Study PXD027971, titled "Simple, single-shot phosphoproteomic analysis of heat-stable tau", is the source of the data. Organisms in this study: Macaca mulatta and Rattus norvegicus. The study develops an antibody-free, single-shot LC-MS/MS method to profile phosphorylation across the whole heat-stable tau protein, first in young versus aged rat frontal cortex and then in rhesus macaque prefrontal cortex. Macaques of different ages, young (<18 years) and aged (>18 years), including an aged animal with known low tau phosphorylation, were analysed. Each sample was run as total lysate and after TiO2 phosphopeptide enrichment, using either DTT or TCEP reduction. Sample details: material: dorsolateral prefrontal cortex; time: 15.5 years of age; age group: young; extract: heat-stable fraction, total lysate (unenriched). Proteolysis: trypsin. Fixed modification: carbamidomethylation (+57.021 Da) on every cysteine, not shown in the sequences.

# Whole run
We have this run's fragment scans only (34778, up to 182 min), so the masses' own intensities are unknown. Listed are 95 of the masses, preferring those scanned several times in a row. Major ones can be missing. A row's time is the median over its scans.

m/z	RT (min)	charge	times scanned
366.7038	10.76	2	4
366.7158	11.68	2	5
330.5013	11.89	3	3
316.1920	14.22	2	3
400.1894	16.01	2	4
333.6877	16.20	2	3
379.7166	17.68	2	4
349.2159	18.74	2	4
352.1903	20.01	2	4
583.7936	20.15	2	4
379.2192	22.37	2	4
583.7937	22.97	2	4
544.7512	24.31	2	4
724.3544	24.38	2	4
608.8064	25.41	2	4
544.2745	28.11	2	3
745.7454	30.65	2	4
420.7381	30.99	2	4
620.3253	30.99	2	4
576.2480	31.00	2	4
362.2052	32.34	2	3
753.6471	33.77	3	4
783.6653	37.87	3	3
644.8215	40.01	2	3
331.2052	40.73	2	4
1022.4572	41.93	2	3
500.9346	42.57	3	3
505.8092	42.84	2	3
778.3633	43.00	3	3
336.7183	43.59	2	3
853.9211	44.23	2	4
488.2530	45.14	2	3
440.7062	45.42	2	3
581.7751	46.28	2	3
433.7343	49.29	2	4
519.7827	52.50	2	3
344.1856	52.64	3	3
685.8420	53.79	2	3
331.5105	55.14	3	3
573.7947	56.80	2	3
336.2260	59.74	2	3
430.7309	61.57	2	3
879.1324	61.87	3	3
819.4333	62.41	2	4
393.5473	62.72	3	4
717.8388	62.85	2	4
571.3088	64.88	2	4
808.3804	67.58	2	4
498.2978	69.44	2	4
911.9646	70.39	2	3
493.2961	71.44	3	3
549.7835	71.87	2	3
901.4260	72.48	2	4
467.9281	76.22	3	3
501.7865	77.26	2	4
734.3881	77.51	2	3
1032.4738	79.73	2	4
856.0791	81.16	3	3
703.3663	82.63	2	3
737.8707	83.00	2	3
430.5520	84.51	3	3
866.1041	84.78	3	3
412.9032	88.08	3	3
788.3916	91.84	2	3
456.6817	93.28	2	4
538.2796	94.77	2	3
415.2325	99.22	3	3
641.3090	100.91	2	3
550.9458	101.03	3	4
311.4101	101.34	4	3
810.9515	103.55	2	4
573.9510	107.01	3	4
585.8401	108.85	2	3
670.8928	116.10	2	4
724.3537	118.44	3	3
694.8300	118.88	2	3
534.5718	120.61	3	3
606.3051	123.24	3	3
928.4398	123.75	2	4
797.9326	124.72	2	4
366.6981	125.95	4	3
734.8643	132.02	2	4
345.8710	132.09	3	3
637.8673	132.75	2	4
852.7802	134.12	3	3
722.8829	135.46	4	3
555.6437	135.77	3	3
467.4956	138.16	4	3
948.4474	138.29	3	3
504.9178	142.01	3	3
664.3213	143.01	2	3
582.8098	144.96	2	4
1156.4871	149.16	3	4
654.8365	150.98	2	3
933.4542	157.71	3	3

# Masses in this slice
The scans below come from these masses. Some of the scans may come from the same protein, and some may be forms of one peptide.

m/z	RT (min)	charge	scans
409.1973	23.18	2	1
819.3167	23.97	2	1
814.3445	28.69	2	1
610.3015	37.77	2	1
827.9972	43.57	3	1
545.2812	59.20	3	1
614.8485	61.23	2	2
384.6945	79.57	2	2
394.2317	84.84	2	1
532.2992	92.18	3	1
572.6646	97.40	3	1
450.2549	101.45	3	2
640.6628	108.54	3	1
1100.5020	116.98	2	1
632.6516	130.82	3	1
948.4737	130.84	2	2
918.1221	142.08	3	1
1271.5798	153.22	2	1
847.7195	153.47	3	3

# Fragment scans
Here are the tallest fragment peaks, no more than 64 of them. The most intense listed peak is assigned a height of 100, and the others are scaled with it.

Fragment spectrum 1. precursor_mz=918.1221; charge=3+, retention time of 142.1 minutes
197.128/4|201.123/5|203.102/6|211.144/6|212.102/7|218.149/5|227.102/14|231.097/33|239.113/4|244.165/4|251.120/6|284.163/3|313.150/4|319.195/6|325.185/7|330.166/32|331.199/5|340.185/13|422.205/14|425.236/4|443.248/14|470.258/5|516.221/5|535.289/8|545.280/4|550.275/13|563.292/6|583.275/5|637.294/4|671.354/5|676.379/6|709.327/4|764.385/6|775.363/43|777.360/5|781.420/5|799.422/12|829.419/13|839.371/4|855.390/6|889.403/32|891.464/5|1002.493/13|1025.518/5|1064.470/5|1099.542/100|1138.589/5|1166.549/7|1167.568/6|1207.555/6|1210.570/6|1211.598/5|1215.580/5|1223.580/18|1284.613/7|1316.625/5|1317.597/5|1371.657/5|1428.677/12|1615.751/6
Interpreted peaks:
244.165,y(2)
331.199,y(3)
775.363,y(7)
889.403,y(8)
1002.493,y(9)
1099.542,y(10)
550.275,y(10)^2
1284.613,y(12)
1371.657,y(13)
1428.677,y(14)
231.097,b(2)
330.166,b(3)
443.248,b(4)
671.354,b(6)
799.422,b(7)
1025.518,b(9)
1138.589,b(10)
1210.570,y(11)-17
425.236,b(4)-18
781.420,b(7)-18
203.102,a(2)
211.144,internal PI
212.102,internal NP
227.102,internal PE
325.185,internal PIN
340.185,internal PEI
470.258,internal LLDQ
Putative IDs:
1. TEVLLDQPEIWGSGQPINPSMESPK [very strong]
From: SH3-containing GRB2-like protein 3-interacting protein 1 (SGIP1, F7HM60)

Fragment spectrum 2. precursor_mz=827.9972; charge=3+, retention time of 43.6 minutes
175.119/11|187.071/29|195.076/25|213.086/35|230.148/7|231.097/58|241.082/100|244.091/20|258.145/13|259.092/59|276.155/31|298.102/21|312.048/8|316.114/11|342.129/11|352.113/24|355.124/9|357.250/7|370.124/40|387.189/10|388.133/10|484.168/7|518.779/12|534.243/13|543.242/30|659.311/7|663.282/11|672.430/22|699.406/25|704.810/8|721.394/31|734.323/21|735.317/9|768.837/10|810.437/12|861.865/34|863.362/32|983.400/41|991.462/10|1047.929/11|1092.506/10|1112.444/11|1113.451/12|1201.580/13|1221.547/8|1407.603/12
Interpreted peaks:
276.155,y(2)
534.243,y(4)
663.282,y(5)
734.323,y(6)
863.362,y(7)
991.462,y(8)
1092.506,y(9)
1221.547,y(10)
1407.603,y(12)
768.837,y(13)^2
861.865,y(15)^2
983.400,y(18)^2
1047.929,y(19)^2
1112.444,y(20)^2
259.092,b(2)
388.133,b(3)
258.145,y(2)-18
387.189,y(3)-18
241.082,b(2)-18
370.124,b(3)-18
231.097,a(2)
187.071,internal EG
230.148,internal TK
244.091,internal EGG
298.102,internal EEG-18
316.114,internal EEG
Putative IDs:
1. EEEEGGEGEEGEETKEAEEEEK [very strong]
From: Neurofilament light polypeptide (NEFL, F7ED68)

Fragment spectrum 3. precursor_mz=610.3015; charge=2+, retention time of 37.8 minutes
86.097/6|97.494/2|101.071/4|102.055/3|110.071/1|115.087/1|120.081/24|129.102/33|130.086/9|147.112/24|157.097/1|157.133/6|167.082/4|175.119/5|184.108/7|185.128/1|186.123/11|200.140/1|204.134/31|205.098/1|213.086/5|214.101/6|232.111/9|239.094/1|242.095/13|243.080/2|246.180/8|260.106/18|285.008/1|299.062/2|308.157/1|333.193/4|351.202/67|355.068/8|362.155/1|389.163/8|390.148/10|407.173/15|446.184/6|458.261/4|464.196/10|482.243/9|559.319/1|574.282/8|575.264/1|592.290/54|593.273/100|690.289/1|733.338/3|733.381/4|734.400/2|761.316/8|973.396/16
Interpreted peaks: no ion series assigned
Putative IDs: not identified

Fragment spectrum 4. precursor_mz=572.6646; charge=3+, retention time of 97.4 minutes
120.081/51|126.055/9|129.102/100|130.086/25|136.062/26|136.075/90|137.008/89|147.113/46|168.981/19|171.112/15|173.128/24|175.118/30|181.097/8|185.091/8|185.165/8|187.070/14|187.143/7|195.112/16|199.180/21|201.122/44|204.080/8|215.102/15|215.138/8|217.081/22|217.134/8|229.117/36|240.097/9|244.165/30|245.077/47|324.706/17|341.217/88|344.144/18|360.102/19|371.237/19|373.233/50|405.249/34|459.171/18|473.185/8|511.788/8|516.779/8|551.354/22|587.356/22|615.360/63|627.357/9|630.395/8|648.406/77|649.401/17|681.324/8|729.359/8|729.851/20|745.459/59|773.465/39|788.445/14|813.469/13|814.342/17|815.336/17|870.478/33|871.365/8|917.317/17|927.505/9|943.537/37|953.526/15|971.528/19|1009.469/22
Interpreted peaks:
147.113,y(1)
244.165,y(2)
341.217,y(3)
171.112,y(3)^2
551.354,y(5)
648.406,y(6)
324.706,y(6)^2
745.459,y(7)
373.233,y(7)^2
215.138,b(2)
371.237,b(3)
615.360,b(5)
870.478,b(8)
971.528,b(9)
129.102,y(1)-18
130.086,y(1)-17
953.526,b(9)-18
187.143,a(2)
943.537,a(9)
405.249,internal PPPL
120.081,immonium F
Putative IDs:
1. LTRPFPTGTPPPLPPK [very strong]
From: SH3-containing GRB2-like protein 3-interacting protein 1 (SGIP1, F7HM60)

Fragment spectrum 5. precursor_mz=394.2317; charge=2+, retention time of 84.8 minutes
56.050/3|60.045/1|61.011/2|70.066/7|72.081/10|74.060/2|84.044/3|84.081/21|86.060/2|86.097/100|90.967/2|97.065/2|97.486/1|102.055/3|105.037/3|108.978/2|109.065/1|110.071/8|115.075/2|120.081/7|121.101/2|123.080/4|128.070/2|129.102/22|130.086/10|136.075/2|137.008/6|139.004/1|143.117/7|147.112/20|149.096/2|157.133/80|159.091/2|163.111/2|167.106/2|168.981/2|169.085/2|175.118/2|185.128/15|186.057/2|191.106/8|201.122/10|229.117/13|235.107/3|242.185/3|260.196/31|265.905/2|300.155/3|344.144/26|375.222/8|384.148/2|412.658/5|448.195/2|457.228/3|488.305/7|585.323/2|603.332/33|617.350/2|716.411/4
Interpreted peaks:
147.112,y(1)
375.222,y(3)
488.305,y(4)
603.332,y(5)
716.411,y(6)
185.128,b(2)
300.155,b(3)
129.102,y(1)-18
130.086,y(1)-17
585.323,y(5)-18
157.133,a(2)
201.122,internal LD-28
229.117,internal LD
457.228,internal DLLD
84.081,immonium K-17
86.097,immonium L/I
Putative IDs:
1. ALDLLDK [weak]
2. ALDLDLK [very weak]
3. ALDLIDK [very weak]
From: Mitogen-activated protein kinase 1 (Mapk1, P63086, Rattus norvegicus) (or a close relative), if the peptide is right

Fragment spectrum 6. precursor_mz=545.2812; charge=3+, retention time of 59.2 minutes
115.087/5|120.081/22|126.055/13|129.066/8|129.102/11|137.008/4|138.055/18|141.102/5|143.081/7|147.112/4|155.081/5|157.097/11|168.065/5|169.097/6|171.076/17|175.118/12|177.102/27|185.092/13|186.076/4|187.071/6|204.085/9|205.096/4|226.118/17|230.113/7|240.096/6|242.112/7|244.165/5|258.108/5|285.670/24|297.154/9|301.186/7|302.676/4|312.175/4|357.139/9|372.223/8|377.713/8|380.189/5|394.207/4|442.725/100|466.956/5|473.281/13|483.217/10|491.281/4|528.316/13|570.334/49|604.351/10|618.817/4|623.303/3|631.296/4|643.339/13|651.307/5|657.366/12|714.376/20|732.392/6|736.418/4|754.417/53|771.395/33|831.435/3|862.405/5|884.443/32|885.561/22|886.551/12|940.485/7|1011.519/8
Interpreted peaks:
175.118,y(1)
473.281,y(5)
570.334,y(6)
285.670,y(6)^2
657.366,y(7)
754.417,y(8)
377.713,y(8)^2
940.485,y(10)
1011.519,y(11)
618.817,y(13)^2
129.066,b(2)
230.113,b(3)
380.189,b(5)-18
862.405,b(10)-18
240.096,internal AGE-18
242.112,internal SPG
258.108,internal AGE
297.154,internal APQ
394.207,internal PAPQ
483.217,internal PQAGE
Putative IDs:
1. GATPAPQAGEPSPGLGAR [very strong]
From: Reticulon (RTN1, I2CY00)

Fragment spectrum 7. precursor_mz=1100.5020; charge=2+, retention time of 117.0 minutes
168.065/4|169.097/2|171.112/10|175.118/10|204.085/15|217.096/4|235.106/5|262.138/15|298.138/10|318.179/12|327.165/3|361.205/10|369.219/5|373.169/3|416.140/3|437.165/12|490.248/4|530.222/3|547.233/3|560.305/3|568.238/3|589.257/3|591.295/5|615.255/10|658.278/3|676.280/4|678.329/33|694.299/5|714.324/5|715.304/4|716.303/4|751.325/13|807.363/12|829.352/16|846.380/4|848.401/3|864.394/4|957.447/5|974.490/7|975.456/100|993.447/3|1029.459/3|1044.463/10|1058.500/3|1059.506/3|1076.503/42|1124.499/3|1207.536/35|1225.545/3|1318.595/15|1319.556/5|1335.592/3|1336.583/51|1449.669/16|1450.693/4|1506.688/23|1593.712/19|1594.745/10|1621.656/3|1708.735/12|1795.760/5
Interpreted peaks:
262.138,y(2)
361.205,y(3)
490.248,y(4)
591.295,y(5)
678.329,y(6)
807.363,y(7)
975.456,y(9)
1076.503,y(10)
1207.536,y(11)
1336.583,y(12)
1449.669,y(13)
1506.688,y(14)
1593.712,y(15)
1708.735,y(16)
1795.760,y(17)
171.112,b(2)
318.179,b(3)
694.299,b(7)
751.325,b(8)
993.447,b(10)
1225.545,b(12)
957.447,y(9)-18
1058.500,y(10)-18
1319.556,y(12)-17
589.257,b(6)-18
169.097,internal PA
217.096,internal FS-18
235.106,internal FS
298.138,internal PAE
373.169,internal DSGI
437.165,internal FSSD
615.255,internal PAESTE
1059.506,y(10)-18 M+1
Putative IDs:
1. GLFSSDSGIEMTPAESTEVN(+0.98)K [very strong]
From: Reticulon (RTN1, I2CY00)

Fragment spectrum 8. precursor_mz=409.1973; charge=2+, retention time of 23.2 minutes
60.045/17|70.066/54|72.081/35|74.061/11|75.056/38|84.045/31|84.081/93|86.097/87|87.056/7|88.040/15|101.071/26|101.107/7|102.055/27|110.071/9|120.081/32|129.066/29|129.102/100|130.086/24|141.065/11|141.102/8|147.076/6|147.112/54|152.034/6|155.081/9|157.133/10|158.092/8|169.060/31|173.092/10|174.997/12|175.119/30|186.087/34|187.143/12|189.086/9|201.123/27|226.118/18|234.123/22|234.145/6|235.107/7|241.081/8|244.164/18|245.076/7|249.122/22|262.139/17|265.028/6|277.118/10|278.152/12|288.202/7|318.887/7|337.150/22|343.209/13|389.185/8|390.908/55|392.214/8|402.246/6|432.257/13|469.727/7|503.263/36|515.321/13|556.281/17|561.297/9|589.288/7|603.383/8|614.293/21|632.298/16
Interpreted peaks:
147.112,y(1)
278.152,y(2)
503.263,y(4)
186.087,b(2)
129.102,y(1)-18
130.086,y(1)-17
389.185,y(3)-17
614.293,y(5)-18
169.060,b(2)-17
158.092,a(2)
70.066,immonium P
84.045,immonium E-18
84.081,immonium K-17
101.071,immonium Q
101.107,immonium K
102.055,immonium E
Putative IDs:
1. GQEPQMK [strong]
From: Transcription factor BTF3 (BTF3, I0FHT3)

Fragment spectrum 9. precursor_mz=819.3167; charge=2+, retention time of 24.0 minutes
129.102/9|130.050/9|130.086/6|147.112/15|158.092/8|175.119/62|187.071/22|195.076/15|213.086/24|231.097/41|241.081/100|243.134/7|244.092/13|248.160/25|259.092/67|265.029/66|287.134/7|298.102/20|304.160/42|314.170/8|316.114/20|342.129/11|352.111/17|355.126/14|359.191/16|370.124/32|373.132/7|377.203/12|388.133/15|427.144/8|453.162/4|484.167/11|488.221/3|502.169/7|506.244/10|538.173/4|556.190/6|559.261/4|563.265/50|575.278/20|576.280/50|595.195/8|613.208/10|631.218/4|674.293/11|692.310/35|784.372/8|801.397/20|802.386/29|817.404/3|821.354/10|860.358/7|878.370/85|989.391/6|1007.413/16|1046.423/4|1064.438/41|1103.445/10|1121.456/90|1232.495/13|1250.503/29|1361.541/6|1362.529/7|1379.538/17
Compared with scan 2, the neutral mass is about 844.35 Da lighter. Shared peaks include that scan's b(2) and b(3). Shifted by that mass: scan 2's y(8) to 147.112 (y(1) here), y(9) to 248.160 (y(2) here), y(10) to 377.203 (y(3) here), y(12) to 563.265 (y(5) here).
Interpreted peaks:
147.112,y(1)
248.160,y(2)
377.203,y(3)
506.244,y(4)
563.265,y(5)
692.310,y(6)
821.354,y(7)
878.370,y(8)
1007.413,y(9)
1064.438,y(10)
1121.456,y(11)
1250.503,y(12)
1379.538,y(13)
259.092,b(2)
388.133,b(3)
631.218,b(6)
129.102,y(1)-18
130.086,y(1)-17
359.191,y(3)-18
674.293,y(6)-18
860.358,y(8)-18
1046.423,y(10)-18
1103.445,y(11)-18
1232.495,y(12)-18
1361.541,y(13)-18
241.081,b(2)-18
370.124,b(3)-18
556.190,b(5)-18
613.208,b(6)-18
231.097,a(2)
187.071,internal EG
244.092,internal EGG
298.102,internal EEG-18
316.114,internal EEG
373.132,internal EEGG
Putative IDs:
1. EEEEGGEGEEGEETK [very strong]
From: Neurofilament light polypeptide (NEFL, F7ED68)

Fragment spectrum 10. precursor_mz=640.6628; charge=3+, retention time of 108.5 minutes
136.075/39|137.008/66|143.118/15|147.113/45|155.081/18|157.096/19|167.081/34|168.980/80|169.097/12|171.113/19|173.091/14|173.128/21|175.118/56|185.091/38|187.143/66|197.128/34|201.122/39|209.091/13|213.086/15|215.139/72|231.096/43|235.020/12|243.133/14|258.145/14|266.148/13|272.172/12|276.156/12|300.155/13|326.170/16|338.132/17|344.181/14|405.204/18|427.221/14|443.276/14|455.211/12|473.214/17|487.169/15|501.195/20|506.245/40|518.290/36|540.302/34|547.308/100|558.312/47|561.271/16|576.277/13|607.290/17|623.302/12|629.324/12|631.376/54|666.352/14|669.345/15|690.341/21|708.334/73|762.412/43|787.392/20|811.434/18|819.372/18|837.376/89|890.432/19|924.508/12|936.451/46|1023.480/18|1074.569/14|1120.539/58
Interpreted peaks:
147.113,y(1)
276.156,y(2)
405.204,y(3)
506.245,y(4)
607.290,y(5)
708.334,y(6)
837.376,y(7)
936.451,y(8)
1023.480,y(9)
1120.539,y(10)
215.139,b(2)
558.312,b(5)
258.145,y(2)-18
690.341,y(6)-18
819.372,y(7)-18
197.128,b(2)-18
540.302,b(5)-18
187.143,a(2)
326.170,internal LTE-18
344.181,internal LTE
427.221,internal IEPS
Putative IDs:
1. ITLTEIEPSVETTTQ(+0.98)EK [very strong]
From: Reticulon (RTN1, I2CY00)

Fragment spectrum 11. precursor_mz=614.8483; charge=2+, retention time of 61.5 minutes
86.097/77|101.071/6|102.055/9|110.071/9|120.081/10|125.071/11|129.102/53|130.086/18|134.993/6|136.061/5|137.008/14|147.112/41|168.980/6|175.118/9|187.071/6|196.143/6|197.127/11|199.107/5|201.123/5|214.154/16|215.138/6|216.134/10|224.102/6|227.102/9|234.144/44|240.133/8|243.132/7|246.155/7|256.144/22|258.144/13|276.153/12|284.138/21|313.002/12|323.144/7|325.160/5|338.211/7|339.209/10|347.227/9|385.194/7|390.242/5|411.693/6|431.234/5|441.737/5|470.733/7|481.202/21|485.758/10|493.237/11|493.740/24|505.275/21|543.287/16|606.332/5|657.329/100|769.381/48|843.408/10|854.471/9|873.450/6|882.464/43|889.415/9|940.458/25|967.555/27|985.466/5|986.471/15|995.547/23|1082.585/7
Interpreted peaks:
147.112,y(1)
234.144,y(2)
347.227,y(3)
543.287,b(5)
769.381,b(7)
385.194,b(7)^2
882.464,b(8)
441.737,b(8)^2
995.547,b(9)
1082.585,b(10)
129.102,y(1)-18
130.086,y(1)-17
216.134,y(2)-18
854.471,a(8)
967.555,a(9)
606.332,prec-17^2
86.097,immonium L/I
102.055,immonium E
Putative IDs:
1. RSTPTPELISK [very strong]
From: SH3-containing GRB2-like protein 3-interacting protein 1 (SGIP1, F7HM60)

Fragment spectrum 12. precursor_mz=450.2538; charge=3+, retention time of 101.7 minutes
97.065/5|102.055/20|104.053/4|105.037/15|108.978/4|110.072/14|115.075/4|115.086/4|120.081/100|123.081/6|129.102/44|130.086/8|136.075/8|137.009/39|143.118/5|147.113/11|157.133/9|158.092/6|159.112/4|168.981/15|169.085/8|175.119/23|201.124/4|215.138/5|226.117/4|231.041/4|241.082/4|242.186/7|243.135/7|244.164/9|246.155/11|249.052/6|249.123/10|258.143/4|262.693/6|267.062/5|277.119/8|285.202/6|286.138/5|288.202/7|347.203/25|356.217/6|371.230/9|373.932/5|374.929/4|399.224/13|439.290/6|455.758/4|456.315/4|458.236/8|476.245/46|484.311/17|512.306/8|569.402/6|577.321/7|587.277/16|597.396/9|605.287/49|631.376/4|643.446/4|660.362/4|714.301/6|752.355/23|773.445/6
Interpreted peaks:
175.119,y(1)
246.155,y(2)
347.203,y(3)
476.245,y(4)
605.287,y(5)
752.355,y(6)
242.186,b(2)
371.230,b(3)
484.311,b(4)
597.396,b(5)
158.092,y(1)-17
458.236,y(4)-18
587.277,y(5)-18
456.315,a(4)
569.402,a(5)
215.138,internal EL-28
243.135,internal EL
249.123,internal FE-28
258.143,internal KE
277.119,internal FE
356.217,internal ELI
102.055,immonium E
120.081,immonium F
Putative IDs:
1. LKELIFEETAR [very strong]
From: Mitogen-activated protein kinase 1 (Mapk1, P63086, Rattus norvegicus)

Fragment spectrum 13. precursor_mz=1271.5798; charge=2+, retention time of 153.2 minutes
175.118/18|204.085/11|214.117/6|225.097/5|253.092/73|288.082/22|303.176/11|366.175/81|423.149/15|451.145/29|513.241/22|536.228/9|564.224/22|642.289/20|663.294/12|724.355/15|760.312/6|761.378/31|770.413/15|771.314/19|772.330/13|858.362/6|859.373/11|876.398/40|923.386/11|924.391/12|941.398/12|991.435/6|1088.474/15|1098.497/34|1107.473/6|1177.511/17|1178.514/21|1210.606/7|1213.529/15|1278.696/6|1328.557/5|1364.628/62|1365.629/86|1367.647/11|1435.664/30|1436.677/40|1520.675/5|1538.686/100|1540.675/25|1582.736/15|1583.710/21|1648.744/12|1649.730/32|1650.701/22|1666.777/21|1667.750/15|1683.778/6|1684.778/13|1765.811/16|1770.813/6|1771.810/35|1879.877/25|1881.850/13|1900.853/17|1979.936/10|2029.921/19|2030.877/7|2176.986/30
Interpreted peaks:
175.118,y(1)
303.176,y(2)
761.378,y(6)
876.398,y(7)
991.435,y(8)
1364.628,y(11)
1435.664,y(12)
1582.736,y(13)
1683.778,y(14)
1770.813,y(15)
1088.474,y(18)^2
253.092,b(2)
366.175,b(3)
513.241,b(4)
642.289,b(5)
858.362,b(7)
1177.511,b(10)
859.373,y(7)-17
1881.850,y(16)-18
941.398,b(8)-18
225.097,a(2)
1178.514,b(10) M+1
1365.629,y(11) M+1
1436.677,y(12) M+1
1684.778,y(14) M+1
1771.810,y(15) M+1
Putative IDs:
1. DHLFEESTFAPYIDDLSEEQR at M+1 [very strong]
From: Reticulon (RTN1, I2CY00)

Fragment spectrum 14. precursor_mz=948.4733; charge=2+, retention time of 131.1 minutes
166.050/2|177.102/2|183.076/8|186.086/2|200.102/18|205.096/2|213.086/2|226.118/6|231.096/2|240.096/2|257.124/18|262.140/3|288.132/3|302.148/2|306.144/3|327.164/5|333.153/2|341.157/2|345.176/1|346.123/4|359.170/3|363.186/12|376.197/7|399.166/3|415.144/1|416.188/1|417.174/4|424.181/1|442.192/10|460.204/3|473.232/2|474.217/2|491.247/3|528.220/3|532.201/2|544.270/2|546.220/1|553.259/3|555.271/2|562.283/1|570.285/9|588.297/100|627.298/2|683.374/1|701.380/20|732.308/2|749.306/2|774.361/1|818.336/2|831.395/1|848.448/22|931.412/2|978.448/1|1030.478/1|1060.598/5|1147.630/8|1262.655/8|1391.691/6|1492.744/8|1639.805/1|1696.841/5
Interpreted peaks:
262.140,y(2)
363.186,y(3)
491.247,y(4)
588.297,y(5)
701.380,y(6)
848.448,y(7)
1060.598,y(9)
1147.630,y(10)
1262.655,y(11)
1391.691,y(12)
1492.744,y(13)
1639.805,y(14)
1696.841,y(15)
200.102,b(2)
257.124,b(3)
749.306,b(7)
345.176,y(3)-18
473.232,y(4)-18
474.217,y(4)-17
570.285,y(5)-18
683.374,y(6)-18
183.076,b(2)-17
240.096,b(3)-17
931.412,b(9)-18
1030.478,b(10)-18
177.102,internal GF-28
186.086,internal QG
205.096,internal GF
213.086,internal TE-18
226.118,internal PQ
231.096,internal TE
288.132,internal GFT-18
306.144,internal GFT
327.164,internal PQT
333.153,internal QGF
346.123,internal TED
442.192,internal PQTD
Putative IDs:
1. AQGFTEDSIVFLPQTDK [very strong]
From: Prostaglandin-H2 D-isomerase (EGK_07166, G7NEV6)

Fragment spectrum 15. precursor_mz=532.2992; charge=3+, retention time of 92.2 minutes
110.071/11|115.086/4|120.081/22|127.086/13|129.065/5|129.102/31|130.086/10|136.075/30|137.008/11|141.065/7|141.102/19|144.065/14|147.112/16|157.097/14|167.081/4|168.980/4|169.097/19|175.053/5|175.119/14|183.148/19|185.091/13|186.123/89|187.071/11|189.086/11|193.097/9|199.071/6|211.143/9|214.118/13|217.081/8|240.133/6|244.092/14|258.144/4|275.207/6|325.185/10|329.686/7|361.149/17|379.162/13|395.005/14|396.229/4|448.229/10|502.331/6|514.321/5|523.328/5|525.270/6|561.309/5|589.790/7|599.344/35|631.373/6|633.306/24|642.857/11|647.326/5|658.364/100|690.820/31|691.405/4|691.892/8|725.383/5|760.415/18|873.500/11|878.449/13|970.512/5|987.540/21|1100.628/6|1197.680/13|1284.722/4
Interpreted peaks:
147.112,y(1)
275.207,y(2)
502.331,y(4)
631.373,y(5)
760.415,y(6)
873.500,y(7)
987.540,y(8)
1100.628,y(9)
1197.680,y(10)
599.344,y(10)^2
1284.722,y(11)
642.857,y(11)^2
214.118,b(2)
129.102,y(1)-18
130.086,y(1)-17
970.512,y(8)-17
186.123,a(2)
325.185,internal PLN
Putative IDs:
1. NVPSPLNLEEVQKK [very strong]
From: SH3-containing GRB2-like protein 3-interacting protein 1 (SGIP1, F7HM60)
Probable second peptide in the scan: ADGYPIWSR/2 at m/z 532.76, with y(1) 175.119, b(2) 187.071, b(3) 244.092, y(3) 448.229, y(4) 561.309, y(5) 658.364, y(7) 878.449

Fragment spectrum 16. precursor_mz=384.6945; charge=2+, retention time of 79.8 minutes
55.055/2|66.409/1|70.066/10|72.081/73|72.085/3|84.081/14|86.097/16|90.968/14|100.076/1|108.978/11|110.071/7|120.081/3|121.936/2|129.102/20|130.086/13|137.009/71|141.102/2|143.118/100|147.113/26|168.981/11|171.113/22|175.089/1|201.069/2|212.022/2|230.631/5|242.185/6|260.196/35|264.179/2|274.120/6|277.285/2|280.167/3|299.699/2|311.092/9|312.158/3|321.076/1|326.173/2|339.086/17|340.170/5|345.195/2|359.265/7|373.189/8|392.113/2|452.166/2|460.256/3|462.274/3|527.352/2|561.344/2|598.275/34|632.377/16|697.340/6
Interpreted peaks: no ion series assigned
Putative IDs: no peptide assigned

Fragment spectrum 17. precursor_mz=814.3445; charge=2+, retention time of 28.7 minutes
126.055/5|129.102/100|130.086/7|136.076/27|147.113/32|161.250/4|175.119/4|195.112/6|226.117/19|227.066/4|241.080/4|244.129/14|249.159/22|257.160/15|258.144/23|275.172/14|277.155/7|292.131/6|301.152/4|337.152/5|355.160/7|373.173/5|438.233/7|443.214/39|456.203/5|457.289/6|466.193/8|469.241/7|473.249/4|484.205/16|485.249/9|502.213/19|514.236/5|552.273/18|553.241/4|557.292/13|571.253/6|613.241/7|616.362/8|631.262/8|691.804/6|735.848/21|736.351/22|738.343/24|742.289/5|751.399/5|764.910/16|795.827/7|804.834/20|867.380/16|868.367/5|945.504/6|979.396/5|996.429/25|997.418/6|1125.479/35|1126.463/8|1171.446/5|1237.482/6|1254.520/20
Interpreted peaks: no ion series assigned
Putative IDs: unassigned

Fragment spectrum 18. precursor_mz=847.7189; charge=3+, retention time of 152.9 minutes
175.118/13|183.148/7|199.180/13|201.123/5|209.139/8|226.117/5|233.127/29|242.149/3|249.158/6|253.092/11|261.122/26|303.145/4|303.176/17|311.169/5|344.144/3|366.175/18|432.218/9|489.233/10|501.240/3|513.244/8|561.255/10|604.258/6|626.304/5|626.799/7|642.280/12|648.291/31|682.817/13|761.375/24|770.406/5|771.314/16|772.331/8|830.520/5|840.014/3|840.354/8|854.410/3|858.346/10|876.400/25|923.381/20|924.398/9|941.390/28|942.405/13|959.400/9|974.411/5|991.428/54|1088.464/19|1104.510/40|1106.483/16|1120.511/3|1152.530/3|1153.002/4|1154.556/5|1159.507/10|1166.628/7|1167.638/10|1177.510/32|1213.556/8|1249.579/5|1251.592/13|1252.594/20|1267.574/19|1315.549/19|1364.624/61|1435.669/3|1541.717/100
Interpreted peaks:
175.118,y(1)
303.176,y(2)
432.218,y(3)
561.255,y(4)
648.291,y(5)
761.375,y(6)
876.400,y(7)
991.428,y(8)
1104.510,y(9)
1267.574,y(10)
1364.624,y(11)
682.817,y(11)^2
1435.669,y(12)
1213.556,y(20)^2
253.092,b(2)
366.175,b(3)
513.244,b(4)
642.280,b(5)
959.400,b(8)
1106.483,b(9)
1177.510,b(10)
974.411,y(8)-17
840.354,b(7)-18
941.390,b(8)-18
1088.464,b(9)-18
1159.507,b(10)-18
201.123,internal LS
233.127,internal PY-28
261.122,internal PY
344.144,internal IDD
489.233,internal PYID
604.258,internal PYIDD
Putative IDs:
1. DHLFEESTFAPYIDDLSEEQR [very strong]
From: Reticulon (RTN1, I2CY00)

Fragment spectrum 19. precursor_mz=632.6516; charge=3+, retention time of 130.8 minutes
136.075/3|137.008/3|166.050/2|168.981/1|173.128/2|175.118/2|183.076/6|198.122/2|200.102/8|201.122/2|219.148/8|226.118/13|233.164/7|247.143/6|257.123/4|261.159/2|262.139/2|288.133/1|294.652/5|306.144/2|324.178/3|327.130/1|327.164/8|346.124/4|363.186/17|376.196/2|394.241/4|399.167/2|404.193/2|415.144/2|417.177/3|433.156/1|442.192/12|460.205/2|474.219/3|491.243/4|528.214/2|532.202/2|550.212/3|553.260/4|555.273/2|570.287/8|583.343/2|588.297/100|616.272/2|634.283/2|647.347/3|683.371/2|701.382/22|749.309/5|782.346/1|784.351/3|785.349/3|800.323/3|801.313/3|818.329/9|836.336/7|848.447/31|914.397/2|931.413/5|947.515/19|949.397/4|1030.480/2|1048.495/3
Same neutral mass as scan 14, at another charge and at about the same time. Shared peaks include scan 14's b(3), b(7), y(2), y(3), y(4), y(5), y(6) and y(7).
Interpreted peaks:
262.139,y(2)
363.186,y(3)
491.243,y(4)
588.297,y(5)
294.652,y(5)^2
701.382,y(6)
848.447,y(7)
947.515,y(8)
200.102,b(2)
257.123,b(3)
404.193,b(4)
634.283,b(6)
749.309,b(7)
836.336,b(8)
1048.495,b(10)
474.219,y(4)-17
570.287,y(5)-18
683.371,y(6)-18
183.076,b(2)-17
616.272,b(6)-18
818.329,b(8)-18
931.413,b(9)-18
1030.480,b(10)-18
376.196,a(4)
173.128,internal SI-28
198.122,internal PQ-28
201.122,internal SI
219.148,internal VF-28
226.118,internal PQ
233.164,internal FL-28
247.143,internal VF
261.159,internal FL
288.133,internal GFT-18
306.144,internal GFT
327.164,internal PQT
346.124,internal TED
433.156,internal TEDS
442.192,internal PQTD
Putative IDs:
1. AQGFTEDSIVFLPQTDK [very strong]
From: Prostaglandin-H2 D-isomerase (EGK_07166, G7NEV6)

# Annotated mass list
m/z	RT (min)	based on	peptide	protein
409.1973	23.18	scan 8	GQEPQMK	BTF3
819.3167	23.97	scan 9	EEEEGGEGEEGEETK	NEFL
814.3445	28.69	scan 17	unknown	-
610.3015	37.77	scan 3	unknown	-
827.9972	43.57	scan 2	EEEEGGEGEEGEETKEAEEEEK	NEFL
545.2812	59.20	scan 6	GATPAPQAGEPSPGLGAR	RTN1
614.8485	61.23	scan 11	RSTPTPELISK	SGIP1
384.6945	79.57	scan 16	unknown	-
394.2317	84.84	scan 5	ALDLLDK (uncertain)	Mapk1 (or a close relative), if the peptide is right
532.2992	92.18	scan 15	NVPSPLNLEEVQKK	SGIP1
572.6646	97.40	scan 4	LTRPFPTGTPPPLPPK	SGIP1
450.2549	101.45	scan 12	LKELIFEETAR	Mapk1
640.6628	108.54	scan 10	ITLTEIEPSVETTTQ(+0.98)EK	RTN1
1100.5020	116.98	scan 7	GLFSSDSGIEMTPAESTEVN(+0.98)K	RTN1
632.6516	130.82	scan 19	AQGFTEDSIVFLPQTDK	Prostaglandin-H2 D-isomerase (G7NEV6)
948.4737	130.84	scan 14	AQGFTEDSIVFLPQTDK	Prostaglandin-H2 D-isomerase (G7NEV6)
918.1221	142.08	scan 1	TEVLLDQPEIWGSGQPINPSMESPK	SGIP1
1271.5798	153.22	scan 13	DHLFEESTFAPYIDDLSEEQR at M+1	RTN1
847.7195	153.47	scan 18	DHLFEESTFAPYIDDLSEEQR	RTN1

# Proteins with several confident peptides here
- Scans 1, 4, 11 and 15: 4 peptides of SH3-containing GRB2-like protein 3-interacting protein 1 (SGIP1, F7HM60). These scans cover residues 178-188, 214-254 and 369-382 of its 828 residues.
- Scans 2 and 9: 2 peptides of Neurofilament light polypeptide (NEFL, F7ED68). These scans cover residues 507-528 of its 543 residues.
- Scans 6, 7, 10, 13 and 18: 4 peptides of Reticulon (RTN1, I2CY00). These scans cover residues 37-54, 160-180, 252-272 and 283-299 of its 776 residues.